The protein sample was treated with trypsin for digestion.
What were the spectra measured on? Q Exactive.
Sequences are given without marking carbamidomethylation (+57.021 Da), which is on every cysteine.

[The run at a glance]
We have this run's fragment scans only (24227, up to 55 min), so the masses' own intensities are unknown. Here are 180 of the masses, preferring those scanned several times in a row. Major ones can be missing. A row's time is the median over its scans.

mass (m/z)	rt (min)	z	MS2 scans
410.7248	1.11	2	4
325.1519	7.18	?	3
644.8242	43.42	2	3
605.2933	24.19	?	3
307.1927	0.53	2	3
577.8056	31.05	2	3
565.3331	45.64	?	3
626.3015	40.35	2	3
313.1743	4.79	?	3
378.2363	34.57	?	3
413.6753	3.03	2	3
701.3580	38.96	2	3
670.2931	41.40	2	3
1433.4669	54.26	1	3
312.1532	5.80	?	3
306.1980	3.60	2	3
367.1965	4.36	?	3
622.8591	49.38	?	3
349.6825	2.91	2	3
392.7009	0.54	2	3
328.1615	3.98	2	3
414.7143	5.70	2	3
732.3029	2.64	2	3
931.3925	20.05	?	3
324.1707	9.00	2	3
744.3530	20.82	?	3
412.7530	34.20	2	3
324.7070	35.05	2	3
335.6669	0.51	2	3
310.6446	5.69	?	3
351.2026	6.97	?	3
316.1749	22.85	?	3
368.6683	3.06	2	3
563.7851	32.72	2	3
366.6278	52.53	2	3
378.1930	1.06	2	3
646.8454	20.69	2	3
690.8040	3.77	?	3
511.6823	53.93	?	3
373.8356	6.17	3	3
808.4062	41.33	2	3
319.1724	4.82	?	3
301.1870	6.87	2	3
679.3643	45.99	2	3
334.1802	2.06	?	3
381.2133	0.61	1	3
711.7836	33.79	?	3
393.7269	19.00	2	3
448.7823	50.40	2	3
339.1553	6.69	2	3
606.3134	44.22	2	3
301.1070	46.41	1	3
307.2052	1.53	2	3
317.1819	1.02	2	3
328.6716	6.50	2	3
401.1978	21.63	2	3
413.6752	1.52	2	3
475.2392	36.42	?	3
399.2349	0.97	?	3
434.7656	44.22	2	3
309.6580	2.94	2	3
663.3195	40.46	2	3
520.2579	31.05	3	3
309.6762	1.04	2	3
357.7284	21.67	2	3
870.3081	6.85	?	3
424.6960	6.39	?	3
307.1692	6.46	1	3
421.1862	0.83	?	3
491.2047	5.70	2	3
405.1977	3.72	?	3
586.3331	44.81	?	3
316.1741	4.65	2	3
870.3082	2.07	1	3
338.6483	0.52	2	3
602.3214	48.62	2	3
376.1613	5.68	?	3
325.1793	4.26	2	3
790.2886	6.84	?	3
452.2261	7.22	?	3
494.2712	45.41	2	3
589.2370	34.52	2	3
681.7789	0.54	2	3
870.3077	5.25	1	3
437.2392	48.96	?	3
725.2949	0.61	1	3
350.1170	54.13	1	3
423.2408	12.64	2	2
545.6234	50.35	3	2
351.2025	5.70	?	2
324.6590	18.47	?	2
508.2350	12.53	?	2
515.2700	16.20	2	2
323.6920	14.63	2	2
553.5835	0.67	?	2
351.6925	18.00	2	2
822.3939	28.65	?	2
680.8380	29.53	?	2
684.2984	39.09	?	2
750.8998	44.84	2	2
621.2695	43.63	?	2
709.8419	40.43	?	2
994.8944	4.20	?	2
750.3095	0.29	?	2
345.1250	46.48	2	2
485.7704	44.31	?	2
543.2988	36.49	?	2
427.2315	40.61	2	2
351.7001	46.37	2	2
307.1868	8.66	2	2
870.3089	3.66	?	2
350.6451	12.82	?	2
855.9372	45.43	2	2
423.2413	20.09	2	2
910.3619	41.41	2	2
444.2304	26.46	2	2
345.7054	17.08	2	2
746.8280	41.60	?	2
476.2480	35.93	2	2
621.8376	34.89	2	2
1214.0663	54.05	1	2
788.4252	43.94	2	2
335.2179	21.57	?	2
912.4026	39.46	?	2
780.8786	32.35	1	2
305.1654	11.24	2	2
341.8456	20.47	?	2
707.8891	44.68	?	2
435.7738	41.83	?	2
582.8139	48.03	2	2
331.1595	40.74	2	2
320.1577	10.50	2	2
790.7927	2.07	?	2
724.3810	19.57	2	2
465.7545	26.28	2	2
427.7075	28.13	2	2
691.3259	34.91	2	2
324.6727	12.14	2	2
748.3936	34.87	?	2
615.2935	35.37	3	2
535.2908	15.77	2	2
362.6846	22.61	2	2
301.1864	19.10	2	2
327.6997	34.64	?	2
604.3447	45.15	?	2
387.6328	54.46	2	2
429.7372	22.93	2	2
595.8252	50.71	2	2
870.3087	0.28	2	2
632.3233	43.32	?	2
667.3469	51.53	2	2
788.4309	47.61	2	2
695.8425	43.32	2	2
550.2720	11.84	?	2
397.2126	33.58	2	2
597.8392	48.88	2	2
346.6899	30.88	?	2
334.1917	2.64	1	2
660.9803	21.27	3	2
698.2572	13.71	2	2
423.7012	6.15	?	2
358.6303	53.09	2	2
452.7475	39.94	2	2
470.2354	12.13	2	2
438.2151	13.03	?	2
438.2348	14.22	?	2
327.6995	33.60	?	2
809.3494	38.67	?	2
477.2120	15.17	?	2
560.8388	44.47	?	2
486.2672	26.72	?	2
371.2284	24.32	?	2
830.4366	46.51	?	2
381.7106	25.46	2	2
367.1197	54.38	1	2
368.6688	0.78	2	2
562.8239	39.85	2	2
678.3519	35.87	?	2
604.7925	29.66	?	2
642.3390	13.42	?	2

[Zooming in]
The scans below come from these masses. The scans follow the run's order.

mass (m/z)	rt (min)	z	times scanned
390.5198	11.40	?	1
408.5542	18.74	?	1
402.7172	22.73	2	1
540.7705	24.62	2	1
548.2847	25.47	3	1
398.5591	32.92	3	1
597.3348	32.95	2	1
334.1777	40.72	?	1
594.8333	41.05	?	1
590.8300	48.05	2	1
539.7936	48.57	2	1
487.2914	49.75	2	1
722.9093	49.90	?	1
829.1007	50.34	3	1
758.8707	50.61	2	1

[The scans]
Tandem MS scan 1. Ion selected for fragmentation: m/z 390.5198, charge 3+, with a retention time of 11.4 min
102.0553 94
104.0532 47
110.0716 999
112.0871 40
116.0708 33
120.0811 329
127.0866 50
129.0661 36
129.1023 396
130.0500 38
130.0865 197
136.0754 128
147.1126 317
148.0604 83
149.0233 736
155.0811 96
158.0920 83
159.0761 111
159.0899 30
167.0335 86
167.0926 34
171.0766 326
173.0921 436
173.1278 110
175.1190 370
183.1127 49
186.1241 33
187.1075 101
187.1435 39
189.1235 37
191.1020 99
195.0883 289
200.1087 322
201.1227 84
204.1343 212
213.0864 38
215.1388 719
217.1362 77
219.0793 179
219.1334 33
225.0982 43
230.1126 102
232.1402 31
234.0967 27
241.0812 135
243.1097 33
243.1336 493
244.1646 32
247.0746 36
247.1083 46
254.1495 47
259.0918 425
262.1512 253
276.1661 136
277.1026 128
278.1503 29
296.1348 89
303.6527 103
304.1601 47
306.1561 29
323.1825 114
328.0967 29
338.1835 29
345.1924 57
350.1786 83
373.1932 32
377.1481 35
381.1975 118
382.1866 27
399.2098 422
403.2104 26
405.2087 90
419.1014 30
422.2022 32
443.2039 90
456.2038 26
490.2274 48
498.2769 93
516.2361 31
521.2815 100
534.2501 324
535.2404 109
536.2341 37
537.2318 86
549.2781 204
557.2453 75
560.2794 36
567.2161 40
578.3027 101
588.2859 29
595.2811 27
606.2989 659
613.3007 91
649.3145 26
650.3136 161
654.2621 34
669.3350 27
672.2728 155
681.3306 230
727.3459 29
Peptide call: HGTFNDVHSR
Probability correct: 99%
Could also be: -
Annotation:
ion	m/z
y1+	175.1190
y2+	262.1512
y3+	399.2098
y3++	200.1087
y4+	498.2769
y5+	613.3007
y6+	727.3459
b2+	195.0883
b3+	296.1348
b4+	443.2039
b5+	557.2453
b6+	672.2728
y1-NH3+	158.0920
y3-H2O+	381.1975
y3-NH3+	382.1866
y3-H2O++	191.1020
b6-H2O+	654.2621
a2+	167.0926
internal FND	377.1481
imm. H	110.0716
imm. R-NH3	112.0871
imm. F	120.0811

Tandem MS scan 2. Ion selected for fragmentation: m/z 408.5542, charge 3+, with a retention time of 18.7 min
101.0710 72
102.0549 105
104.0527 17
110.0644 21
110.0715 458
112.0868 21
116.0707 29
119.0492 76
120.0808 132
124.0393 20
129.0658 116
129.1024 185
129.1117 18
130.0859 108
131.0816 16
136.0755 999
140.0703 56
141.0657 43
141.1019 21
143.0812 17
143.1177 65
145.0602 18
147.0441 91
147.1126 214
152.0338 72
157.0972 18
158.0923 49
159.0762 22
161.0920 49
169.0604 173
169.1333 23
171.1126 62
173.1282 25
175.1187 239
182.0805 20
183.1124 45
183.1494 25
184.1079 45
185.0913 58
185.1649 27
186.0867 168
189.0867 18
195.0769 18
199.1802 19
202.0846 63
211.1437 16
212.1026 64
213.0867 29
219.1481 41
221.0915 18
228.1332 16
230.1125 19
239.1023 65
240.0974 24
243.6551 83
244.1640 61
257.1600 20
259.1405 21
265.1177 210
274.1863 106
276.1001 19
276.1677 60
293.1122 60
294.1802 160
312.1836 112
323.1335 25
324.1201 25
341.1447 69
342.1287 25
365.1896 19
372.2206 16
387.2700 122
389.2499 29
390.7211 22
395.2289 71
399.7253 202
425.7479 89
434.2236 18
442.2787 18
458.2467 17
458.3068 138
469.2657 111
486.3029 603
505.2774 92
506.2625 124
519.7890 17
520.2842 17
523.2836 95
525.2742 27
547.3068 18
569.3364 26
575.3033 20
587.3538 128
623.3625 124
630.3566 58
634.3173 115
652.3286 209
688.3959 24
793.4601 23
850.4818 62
Peptide call: GQTSGGLHPITR
Probability correct: 99%
Could also be: -
Annotation:
ion	m/z
y1+	175.1187
y2+	276.1677
y3+	389.2499
y4+	486.3029
y4++	243.6551
y5+	623.3625
y5++	312.1836
y7+	793.4601
y8+	850.4818
y8++	425.7479
y9++	469.2657
y10++	519.7890
b2+	186.0867
b11++	525.2742
y3-NH3+	372.2206
y11-NH3++	575.3033
b2-NH3+	169.0604
a2+	158.0923
a3+	259.1405
internal GGL	228.1332
imm. Q	101.0710
imm. H	110.0715
imm. R-NH3	112.0868
imm. R	129.1117

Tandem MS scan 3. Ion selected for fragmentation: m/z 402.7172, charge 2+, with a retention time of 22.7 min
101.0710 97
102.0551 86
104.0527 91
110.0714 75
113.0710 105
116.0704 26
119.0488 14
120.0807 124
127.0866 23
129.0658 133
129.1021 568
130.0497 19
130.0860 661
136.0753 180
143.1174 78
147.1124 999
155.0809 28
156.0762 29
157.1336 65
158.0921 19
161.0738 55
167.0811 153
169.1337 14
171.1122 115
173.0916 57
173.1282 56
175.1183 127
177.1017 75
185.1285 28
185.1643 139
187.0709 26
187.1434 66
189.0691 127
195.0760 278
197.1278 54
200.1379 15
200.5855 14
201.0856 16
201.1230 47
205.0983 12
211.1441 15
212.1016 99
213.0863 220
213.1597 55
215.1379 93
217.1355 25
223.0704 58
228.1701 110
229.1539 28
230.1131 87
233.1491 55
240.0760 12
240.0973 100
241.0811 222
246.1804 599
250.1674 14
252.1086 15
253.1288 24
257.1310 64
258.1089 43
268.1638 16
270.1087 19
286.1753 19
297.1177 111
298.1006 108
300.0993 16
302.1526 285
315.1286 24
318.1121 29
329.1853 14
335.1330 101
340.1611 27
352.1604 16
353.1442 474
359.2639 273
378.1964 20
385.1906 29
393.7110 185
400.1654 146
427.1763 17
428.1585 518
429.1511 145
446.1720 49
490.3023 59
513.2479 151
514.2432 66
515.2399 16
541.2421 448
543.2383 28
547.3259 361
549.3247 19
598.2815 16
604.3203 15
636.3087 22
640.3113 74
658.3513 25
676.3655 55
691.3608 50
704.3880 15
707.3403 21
Peptide call: QEGMIVK
Probability correct: 99%
Could also be: -
Annotation:
ion	m/z
y1+	147.1124
y2+	246.1804
y3+	359.2639
y4+	490.3023
y5+	547.3259
y6+	676.3655
b2+	258.1089
b3+	315.1286
b4+	446.1720
y1-H2O+	129.1021
y1-NH3+	130.0860
y2-H2O+	228.1701
y2-NH3+	229.1539
y6-H2O+	658.3513
b2-H2O+	240.0973
b2-NH3+	241.0811
b3-H2O+	297.1177
b3-NH3+	298.1006
b4-H2O+	428.1585
b5-H2O+	541.2421
b6-H2O+	640.3113
a1+	101.0710
a2+	230.1131
precursor-H2O++	393.7110
internal GM-CO	161.0738
internal IV-CO	185.1643
internal EG	187.0709
internal GM	189.0691
internal IV	213.1597
internal EGM-H2O	300.0993
internal GMI	302.1526
internal EGM	318.1121
imm. E	102.0551
imm. M	104.0527

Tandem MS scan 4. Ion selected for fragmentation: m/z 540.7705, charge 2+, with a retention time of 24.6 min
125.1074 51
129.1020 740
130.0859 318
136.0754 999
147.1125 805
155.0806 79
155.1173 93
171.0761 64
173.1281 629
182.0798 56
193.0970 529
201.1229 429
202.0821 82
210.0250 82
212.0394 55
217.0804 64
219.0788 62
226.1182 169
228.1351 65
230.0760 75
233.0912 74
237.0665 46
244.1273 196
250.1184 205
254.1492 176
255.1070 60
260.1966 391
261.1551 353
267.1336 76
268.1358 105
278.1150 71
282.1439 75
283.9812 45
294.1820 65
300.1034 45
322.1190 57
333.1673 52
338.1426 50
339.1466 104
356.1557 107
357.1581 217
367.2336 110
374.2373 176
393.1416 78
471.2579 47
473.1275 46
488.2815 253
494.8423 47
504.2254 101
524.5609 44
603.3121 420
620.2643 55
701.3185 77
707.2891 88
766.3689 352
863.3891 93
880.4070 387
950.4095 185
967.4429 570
Peptide call: LSNYDNLNK
Probability correct: 99%
Could also be: -
Annotation:
ion	m/z
y1+	147.1125
y2+	261.1551
y3+	374.2373
y4+	488.2815
y5+	603.3121
y6+	766.3689
y7+	880.4070
y8+	967.4429
b2+	201.1229
b6+	707.2891
y1-H2O+	129.1020
y1-NH3+	130.0859
y2-NH3+	244.1273
y4-NH3+	471.2579
y7-NH3+	863.3891
y8-NH3+	950.4095
a2+	173.1281
internal SN	202.0821
internal NL	228.1351
internal DN	230.0760
internal NY-CO	250.1184
internal NY	278.1150
internal NYD	393.1416
imm. Y	136.0754

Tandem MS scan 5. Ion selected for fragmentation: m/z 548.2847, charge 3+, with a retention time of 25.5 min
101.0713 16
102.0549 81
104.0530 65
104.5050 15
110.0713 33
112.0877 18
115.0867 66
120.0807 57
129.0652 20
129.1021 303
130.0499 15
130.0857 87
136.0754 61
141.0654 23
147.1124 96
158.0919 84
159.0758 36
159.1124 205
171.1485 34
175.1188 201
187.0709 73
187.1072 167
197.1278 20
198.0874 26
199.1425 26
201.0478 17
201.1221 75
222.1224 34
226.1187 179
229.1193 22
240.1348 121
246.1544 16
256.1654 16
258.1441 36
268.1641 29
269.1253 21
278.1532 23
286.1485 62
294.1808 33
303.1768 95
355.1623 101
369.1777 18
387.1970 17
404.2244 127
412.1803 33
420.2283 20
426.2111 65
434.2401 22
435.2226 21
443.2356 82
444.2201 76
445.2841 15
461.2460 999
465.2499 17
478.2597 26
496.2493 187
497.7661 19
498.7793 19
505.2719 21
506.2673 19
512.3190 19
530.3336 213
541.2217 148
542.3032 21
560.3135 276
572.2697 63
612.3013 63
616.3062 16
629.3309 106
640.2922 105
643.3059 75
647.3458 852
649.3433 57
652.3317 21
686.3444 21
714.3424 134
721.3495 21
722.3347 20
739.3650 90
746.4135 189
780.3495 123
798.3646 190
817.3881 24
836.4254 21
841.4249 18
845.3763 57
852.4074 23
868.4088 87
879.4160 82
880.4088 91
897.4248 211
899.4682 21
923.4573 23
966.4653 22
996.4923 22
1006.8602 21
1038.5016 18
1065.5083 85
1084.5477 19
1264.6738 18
Peptide call: no reliable match

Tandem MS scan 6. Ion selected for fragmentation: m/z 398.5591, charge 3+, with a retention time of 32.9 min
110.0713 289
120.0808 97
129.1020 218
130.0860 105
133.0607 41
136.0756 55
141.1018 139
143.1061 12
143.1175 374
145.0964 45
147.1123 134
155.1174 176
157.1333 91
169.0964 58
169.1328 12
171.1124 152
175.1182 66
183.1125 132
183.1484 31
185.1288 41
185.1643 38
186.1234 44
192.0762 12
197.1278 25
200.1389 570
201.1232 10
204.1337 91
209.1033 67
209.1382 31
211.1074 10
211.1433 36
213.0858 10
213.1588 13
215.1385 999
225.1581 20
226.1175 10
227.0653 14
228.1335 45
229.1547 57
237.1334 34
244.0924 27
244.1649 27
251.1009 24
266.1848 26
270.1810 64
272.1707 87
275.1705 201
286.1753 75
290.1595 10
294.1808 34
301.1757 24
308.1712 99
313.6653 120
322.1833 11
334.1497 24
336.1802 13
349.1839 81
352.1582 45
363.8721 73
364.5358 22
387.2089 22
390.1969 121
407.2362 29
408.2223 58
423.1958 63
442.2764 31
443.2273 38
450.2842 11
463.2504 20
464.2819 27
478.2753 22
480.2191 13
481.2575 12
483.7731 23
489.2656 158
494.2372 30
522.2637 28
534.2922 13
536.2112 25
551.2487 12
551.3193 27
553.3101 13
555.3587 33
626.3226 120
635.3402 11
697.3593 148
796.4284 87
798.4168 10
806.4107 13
Peptide call: NIGIVAHVDAGK
Probability correct: 99%
Could also be: -
Annotation:
ion	m/z
y1+	147.1123
y2+	204.1337
y3+	275.1705
y4+	390.1969
y5+	489.2656
y6+	626.3226
y6++	313.6653
y7+	697.3593
y7++	349.1839
y8+	796.4284
y10++	483.7731
b2+	228.1335
y1-H2O+	129.1020
y1-NH3+	130.0860
y2-H2O+	186.1234
b2-NH3+	211.1074
b6-NH3+	551.3193
a2+	200.1389
internal DAG	244.0924
internal GIV	270.1810
internal VAH	308.1712
internal HVD	352.1582
internal VAHV	407.2362
internal AHVD	423.1958
imm. H	110.0713

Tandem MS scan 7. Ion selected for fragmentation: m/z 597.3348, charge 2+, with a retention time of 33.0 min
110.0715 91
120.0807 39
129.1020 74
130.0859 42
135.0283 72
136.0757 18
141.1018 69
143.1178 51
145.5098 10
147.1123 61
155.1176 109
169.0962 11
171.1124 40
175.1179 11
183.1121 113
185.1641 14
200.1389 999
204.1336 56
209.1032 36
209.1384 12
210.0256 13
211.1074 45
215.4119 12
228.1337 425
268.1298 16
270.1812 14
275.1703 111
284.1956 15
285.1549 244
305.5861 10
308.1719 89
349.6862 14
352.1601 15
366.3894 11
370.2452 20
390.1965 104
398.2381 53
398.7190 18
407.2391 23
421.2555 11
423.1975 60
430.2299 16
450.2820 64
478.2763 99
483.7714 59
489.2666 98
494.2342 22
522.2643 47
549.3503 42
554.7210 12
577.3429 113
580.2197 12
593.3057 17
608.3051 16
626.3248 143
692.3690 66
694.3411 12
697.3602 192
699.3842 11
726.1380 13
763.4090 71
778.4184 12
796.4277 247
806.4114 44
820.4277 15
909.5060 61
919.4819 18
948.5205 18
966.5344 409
The same neutral mass as scan 6, in a different charge state and at about the same time. Shared peaks include that scan's y2+, y3+, y4+, y5+, y6+, y7+, y8+ and y10++.
Peptide call: NIGIVAHVDAGK
Probability correct: 99%
Could also be: -
Annotation:
ion	m/z
y1+	147.1123
y2+	204.1336
y3+	275.1703
y4+	390.1965
y5+	489.2666
y6+	626.3248
y7+	697.3602
y8+	796.4277
y8++	398.7190
y9+	909.5060
y10+	966.5344
y10++	483.7714
b2+	228.1337
b3+	285.1549
b4+	398.2381
y1-H2O+	129.1020
y1-NH3+	130.0859
y8-H2O+	778.4184
y10-H2O+	948.5205
b2-NH3+	211.1074
b3-NH3+	268.1298
a2+	200.1389
a4+	370.2452
internal IG-CO	143.1178
internal IG	171.1124
internal AH	209.1032
internal GIV	270.1812
internal IGI	284.1956
internal VAH	308.1719
internal HVD	352.1601
internal VAHV	407.2391
internal IVAH	421.2555
internal AHVD	423.1975
imm. H	110.0715

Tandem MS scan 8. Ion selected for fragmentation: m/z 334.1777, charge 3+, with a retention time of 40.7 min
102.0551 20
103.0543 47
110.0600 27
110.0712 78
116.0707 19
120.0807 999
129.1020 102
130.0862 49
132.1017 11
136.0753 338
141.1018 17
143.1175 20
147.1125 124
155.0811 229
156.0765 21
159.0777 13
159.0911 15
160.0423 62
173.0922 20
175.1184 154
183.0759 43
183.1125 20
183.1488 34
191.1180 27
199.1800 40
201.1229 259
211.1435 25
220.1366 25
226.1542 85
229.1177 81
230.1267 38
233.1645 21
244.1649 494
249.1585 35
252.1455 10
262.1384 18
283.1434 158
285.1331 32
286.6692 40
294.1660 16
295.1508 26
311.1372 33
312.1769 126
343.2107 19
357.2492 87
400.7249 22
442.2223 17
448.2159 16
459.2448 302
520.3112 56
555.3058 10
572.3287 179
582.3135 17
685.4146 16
Peptide call: EADLLFHR
Probability correct: 99%
Could also be: -
Annotation:
ion	m/z
y1+	175.1184
y2+	312.1769
y3+	459.2448
y3++	230.1267
y4+	572.3287
y4++	286.6692
y5+	685.4146
y5++	343.2107
y6++	400.7249
y2-H2O+	294.1660
y2-NH3+	295.1508
y3-NH3+	442.2223
y4-NH3+	555.3058
b2-H2O+	183.0759
a1+	102.0551
a2+	173.0922
internal DL-CO	201.1229
internal DL	229.1177
internal FH	285.1331
imm. H	110.0712
imm. F	120.0807

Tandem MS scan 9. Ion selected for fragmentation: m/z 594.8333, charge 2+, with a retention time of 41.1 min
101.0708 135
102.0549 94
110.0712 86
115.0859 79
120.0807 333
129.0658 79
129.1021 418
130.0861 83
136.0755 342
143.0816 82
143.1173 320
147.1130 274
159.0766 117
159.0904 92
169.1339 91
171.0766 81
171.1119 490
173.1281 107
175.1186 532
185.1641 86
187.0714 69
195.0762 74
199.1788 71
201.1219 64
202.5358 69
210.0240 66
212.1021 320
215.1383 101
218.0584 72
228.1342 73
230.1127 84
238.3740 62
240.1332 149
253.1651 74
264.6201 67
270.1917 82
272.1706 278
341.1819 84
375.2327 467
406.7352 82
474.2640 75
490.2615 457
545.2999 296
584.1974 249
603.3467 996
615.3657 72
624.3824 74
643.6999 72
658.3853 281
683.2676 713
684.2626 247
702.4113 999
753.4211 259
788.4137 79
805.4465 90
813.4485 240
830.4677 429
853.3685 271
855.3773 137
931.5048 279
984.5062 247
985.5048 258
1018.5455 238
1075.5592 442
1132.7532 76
Peptide call: LGSTQVLDTVR
Probability correct: 99%
Could also be: -
Annotation:
ion	m/z
y1+	175.1186
y3+	375.2327
y4+	490.2615
y5+	603.3467
y6+	702.4113
y7+	830.4677
y8+	931.5048
y9+	1018.5455
y10+	1075.5592
b2+	171.1119
y7-NH3+	813.4485
y7-H2O++	406.7352
b3-H2O+	240.1332
b4-H2O+	341.1819
a2+	143.1173
internal TV-CO	173.1281
internal TV	201.1219
internal TQ-H2O	212.1021
internal QV	228.1342
internal TQ	230.1127
imm. Q	101.0708

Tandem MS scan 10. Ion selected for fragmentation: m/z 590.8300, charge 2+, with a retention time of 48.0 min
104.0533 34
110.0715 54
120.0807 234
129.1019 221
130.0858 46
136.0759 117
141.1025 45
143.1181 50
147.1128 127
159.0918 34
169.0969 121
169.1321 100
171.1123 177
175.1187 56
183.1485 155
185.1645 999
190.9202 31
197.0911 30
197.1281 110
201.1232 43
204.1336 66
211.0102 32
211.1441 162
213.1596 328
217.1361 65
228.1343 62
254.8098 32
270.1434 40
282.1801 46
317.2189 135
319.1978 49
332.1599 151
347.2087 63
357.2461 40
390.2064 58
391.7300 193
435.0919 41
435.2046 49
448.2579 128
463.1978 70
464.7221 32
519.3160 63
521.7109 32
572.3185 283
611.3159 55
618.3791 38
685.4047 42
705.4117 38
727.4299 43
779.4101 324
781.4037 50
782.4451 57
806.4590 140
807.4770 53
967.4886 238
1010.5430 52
Peptide call: LVSTPAYMLGK picked at isotope +1
Probability correct: 90%
Could also be: -
Annotation:
ion	m/z
y1+	147.1128
y2+	204.1336
y3+	317.2189
y4+	448.2579
y5+	611.3159
y7+	779.4101
y7++	390.2064
y9+	967.4886
b2+	213.1596
y1-H2O+	129.1019
y1-NH3+	130.0858
b3-H2O+	282.1801
a2+	185.1645
internal PA-CO	141.1025
internal LG-CO	143.1181
internal PA	169.0969
internal LG	171.1123
internal TPA	270.1434
internal PAY	332.1599
internal PAYM	463.1978
imm. M	104.0533
imm. Y	136.0759

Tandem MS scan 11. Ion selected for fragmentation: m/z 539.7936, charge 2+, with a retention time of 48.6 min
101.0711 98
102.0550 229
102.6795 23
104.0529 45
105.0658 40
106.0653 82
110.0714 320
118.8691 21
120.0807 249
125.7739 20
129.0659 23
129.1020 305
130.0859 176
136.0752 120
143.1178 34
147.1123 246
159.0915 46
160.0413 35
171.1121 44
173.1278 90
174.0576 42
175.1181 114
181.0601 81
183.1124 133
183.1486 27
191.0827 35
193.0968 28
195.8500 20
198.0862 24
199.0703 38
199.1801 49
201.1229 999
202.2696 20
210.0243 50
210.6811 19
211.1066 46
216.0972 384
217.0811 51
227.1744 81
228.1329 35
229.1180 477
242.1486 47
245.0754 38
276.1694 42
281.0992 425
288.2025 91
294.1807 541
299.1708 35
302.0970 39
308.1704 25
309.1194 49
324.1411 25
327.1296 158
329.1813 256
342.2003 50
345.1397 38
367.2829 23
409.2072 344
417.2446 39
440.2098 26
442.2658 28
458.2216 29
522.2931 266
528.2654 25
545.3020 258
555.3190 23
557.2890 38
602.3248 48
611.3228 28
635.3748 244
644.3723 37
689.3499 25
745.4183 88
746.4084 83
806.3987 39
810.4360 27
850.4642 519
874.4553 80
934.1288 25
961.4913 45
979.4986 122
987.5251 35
Peptide call: VESQLIDFK
Probability correct: 99%
Could also be: -
Annotation:
ion	m/z
y1+	147.1123
y2+	294.1807
y3+	409.2072
y4+	522.2931
y5+	635.3748
y7+	850.4642
y8+	979.4986
b2+	229.1180
b5+	557.2890
y1-H2O+	129.1020
y1-NH3+	130.0859
y2-H2O+	276.1694
y6-H2O+	745.4183
y6-NH3+	746.4084
y8-H2O+	961.4913
b2-H2O+	211.1066
a2+	201.1229
internal SQ-H2O	198.0862
internal ES-H2O	199.0703
internal LI-CO	199.1801
internal SQ	216.0972
internal ES	217.0811
internal LI	227.1744
internal QL	242.1486
internal ESQ-H2O	327.1296
internal SQL	329.1813
internal LID	342.2003
internal ESQ	345.1397
internal SQLI	442.2658
internal ESQL	458.2216
imm. Q	101.0711
imm. E	102.0550
imm. F	120.0807

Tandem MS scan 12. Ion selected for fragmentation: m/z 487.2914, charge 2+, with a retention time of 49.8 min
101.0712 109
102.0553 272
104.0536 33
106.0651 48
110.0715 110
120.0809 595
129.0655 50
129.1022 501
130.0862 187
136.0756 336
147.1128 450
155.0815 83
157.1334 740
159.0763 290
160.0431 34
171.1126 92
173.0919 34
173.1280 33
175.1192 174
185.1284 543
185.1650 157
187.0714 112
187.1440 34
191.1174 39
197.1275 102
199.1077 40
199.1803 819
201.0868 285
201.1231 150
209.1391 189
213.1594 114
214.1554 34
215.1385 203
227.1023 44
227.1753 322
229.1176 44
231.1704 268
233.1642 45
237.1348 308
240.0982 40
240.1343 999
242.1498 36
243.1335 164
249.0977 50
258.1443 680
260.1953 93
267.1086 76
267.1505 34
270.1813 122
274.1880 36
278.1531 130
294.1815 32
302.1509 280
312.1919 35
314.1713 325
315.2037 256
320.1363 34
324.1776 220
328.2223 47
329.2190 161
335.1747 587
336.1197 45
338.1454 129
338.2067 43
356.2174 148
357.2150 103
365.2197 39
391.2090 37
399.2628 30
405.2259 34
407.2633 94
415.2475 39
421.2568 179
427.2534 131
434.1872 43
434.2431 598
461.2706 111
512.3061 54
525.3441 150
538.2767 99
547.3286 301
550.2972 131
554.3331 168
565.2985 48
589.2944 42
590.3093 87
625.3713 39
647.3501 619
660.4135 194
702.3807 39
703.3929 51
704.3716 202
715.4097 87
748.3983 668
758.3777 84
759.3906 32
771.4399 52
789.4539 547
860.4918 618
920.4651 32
Peptide call: IAEIIVGMK
Probability correct: 99%
Could also be: -
Annotation:
ion	m/z
y1+	147.1128
y2+	278.1531
y3+	335.1747
y4+	434.2431
y5+	547.3286
y6+	660.4135
y7+	789.4539
y8+	860.4918
b2+	185.1284
b3+	314.1713
b4+	427.2534
y1-H2O+	129.1022
y1-NH3+	130.0862
y7-H2O+	771.4399
a2+	157.1334
a4+	399.2628
internal IVG	270.1813
internal EII-H2O	338.2067
internal EII	356.2174
imm. E	102.0553
imm. M	104.0536

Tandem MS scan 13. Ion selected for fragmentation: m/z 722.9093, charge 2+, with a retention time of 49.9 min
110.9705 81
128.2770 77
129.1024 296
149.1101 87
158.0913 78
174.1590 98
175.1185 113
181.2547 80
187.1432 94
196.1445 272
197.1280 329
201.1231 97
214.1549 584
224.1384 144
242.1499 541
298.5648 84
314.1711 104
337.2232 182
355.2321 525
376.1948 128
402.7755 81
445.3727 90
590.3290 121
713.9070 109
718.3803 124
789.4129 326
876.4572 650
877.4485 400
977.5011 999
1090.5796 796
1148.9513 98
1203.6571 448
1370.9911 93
Peptide call: QILLTSAQTLSNR
Probability correct: 99%
Could also be: -
Annotation:
ion	m/z
y1+	175.1185
y3+	376.1948
y5+	590.3290
y6+	718.3803
y7+	789.4129
y8+	876.4572
y9+	977.5011
y10+	1090.5796
y11+	1203.6571
b2+	242.1499
b3+	355.2321
y1-NH3+	158.0913
b2-H2O+	224.1384
b3-H2O+	337.2232
a2+	214.1549
precursor-H2O++	713.9070
internal LS	201.1231

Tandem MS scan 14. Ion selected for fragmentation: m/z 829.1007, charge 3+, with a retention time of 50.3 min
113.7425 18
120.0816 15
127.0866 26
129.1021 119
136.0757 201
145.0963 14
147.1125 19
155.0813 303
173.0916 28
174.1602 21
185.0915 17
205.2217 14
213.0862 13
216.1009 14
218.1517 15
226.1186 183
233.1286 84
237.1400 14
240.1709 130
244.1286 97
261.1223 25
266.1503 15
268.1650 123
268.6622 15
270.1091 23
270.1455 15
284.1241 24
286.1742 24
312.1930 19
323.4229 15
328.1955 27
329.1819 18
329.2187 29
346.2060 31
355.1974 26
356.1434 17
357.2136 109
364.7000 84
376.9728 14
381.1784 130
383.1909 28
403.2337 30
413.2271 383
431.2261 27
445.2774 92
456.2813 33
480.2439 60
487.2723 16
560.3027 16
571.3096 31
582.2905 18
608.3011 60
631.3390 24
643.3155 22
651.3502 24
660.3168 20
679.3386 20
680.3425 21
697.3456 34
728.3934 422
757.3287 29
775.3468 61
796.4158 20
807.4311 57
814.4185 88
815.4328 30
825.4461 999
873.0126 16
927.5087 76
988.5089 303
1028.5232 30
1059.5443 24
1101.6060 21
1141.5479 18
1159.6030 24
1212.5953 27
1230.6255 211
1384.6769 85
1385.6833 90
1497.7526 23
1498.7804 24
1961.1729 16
Peptide call: ATALVDKDITSDPGIYPPADVQAK
Probability correct: 99%
Could also be: -
Annotation:
ion	m/z
y1+	147.1125
y2+	218.1517
y3+	346.2060
y4+	445.2774
y5+	560.3027
y6+	631.3390
y7+	728.3934
y7++	364.7000
y8+	825.4461
y8++	413.2271
y9+	988.5089
y10+	1101.6060
b2+	173.0916
b3+	244.1286
b4+	357.2136
b5+	456.2813
b6+	571.3096
b8+	814.4185
b9+	927.5087
b12+	1230.6255
b14+	1384.6769
y1-H2O+	129.1021
y3-H2O+	328.1955
y3-NH3+	329.1819
y8-H2O+	807.4311
b2-H2O+	155.0813
b3-H2O+	226.1186
b8-H2O+	796.4158
b12-H2O+	1212.5953
a2+	145.0963
a4+	329.2187
internal DP-CO	185.0915
internal DP	213.0862
internal YP-CO	233.1286
internal YP	261.1223
internal PPA	266.1503
internal PGI	268.1650
internal DPG	270.1091
internal PAD	284.1241
internal TAL	286.1742
internal PPAD	381.1784
internal DPGI	383.1909
internal PGIY	431.2261
internal PPADV	480.2439
internal PADVQA	582.2905
internal PPADVQ	608.3011
imm. Y	136.0757
b14+ iso1	1385.6833

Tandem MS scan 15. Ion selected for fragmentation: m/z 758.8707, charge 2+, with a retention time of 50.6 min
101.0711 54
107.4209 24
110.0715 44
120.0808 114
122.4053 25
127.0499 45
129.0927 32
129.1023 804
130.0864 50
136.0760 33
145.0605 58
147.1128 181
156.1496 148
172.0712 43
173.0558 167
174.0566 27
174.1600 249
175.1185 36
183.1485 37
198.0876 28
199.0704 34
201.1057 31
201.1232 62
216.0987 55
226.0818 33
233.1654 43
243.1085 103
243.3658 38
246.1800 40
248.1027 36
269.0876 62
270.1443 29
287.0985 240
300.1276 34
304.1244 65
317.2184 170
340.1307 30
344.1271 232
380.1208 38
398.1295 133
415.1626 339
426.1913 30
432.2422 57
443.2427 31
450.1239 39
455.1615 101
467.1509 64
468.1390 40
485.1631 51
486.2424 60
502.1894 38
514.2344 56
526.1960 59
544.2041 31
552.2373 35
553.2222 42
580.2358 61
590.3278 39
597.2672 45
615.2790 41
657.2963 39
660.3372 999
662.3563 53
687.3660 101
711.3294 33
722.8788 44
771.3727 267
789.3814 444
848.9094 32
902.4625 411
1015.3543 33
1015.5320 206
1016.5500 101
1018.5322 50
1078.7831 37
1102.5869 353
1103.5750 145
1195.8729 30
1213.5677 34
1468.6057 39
Peptide call: DGNQSLIEPMDAVK
Probability correct: 99%
Could also be: -
Annotation:
ion	m/z
y1+	147.1128
y2+	246.1800
y3+	317.2184
y4+	432.2422
y6+	660.3372
y7+	789.3814
y8+	902.4625
y9+	1015.5320
y10+	1102.5869
b2+	173.0558
b3+	287.0985
b4+	415.1626
b5+	502.1894
b6+	615.2790
y1-H2O+	129.1023
y1-NH3+	130.0864
y7-H2O+	771.3727
b3-H2O+	269.0876
b4-NH3+	398.1295
b5-NH3+	485.1631
b6-H2O+	597.2672
b7-NH3+	711.3294
a2+	145.0605
internal GN	172.0712
internal QS-H2O	198.0876
internal SL	201.1232
internal QS	216.0987
internal NQ	243.1085
internal GNQ	300.1276
internal PMD	344.1271
internal PMDAV	514.2344
imm. Q	101.0711

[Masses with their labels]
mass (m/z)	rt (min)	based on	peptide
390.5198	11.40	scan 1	HGTFNDVHSR
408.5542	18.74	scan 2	GQTSGGLHPITR
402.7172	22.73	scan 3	QEGMIVK
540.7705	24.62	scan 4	LSNYDNLNK
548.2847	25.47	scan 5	unlabelled
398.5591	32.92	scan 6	NIGIVAHVDAGK
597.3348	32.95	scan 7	NIGIVAHVDAGK
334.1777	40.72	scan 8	EADLLFHR
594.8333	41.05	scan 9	LGSTQVLDTVR
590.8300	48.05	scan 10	LVSTPAYMLGK picked at isotope +1
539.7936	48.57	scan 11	VESQLIDFK
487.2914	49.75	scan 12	IAEIIVGMK
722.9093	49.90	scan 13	QILLTSAQTLSNR
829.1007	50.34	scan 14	ATALVDKDITSDPGIYPPADVQAK
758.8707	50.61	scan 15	DGNQSLIEPMDAVK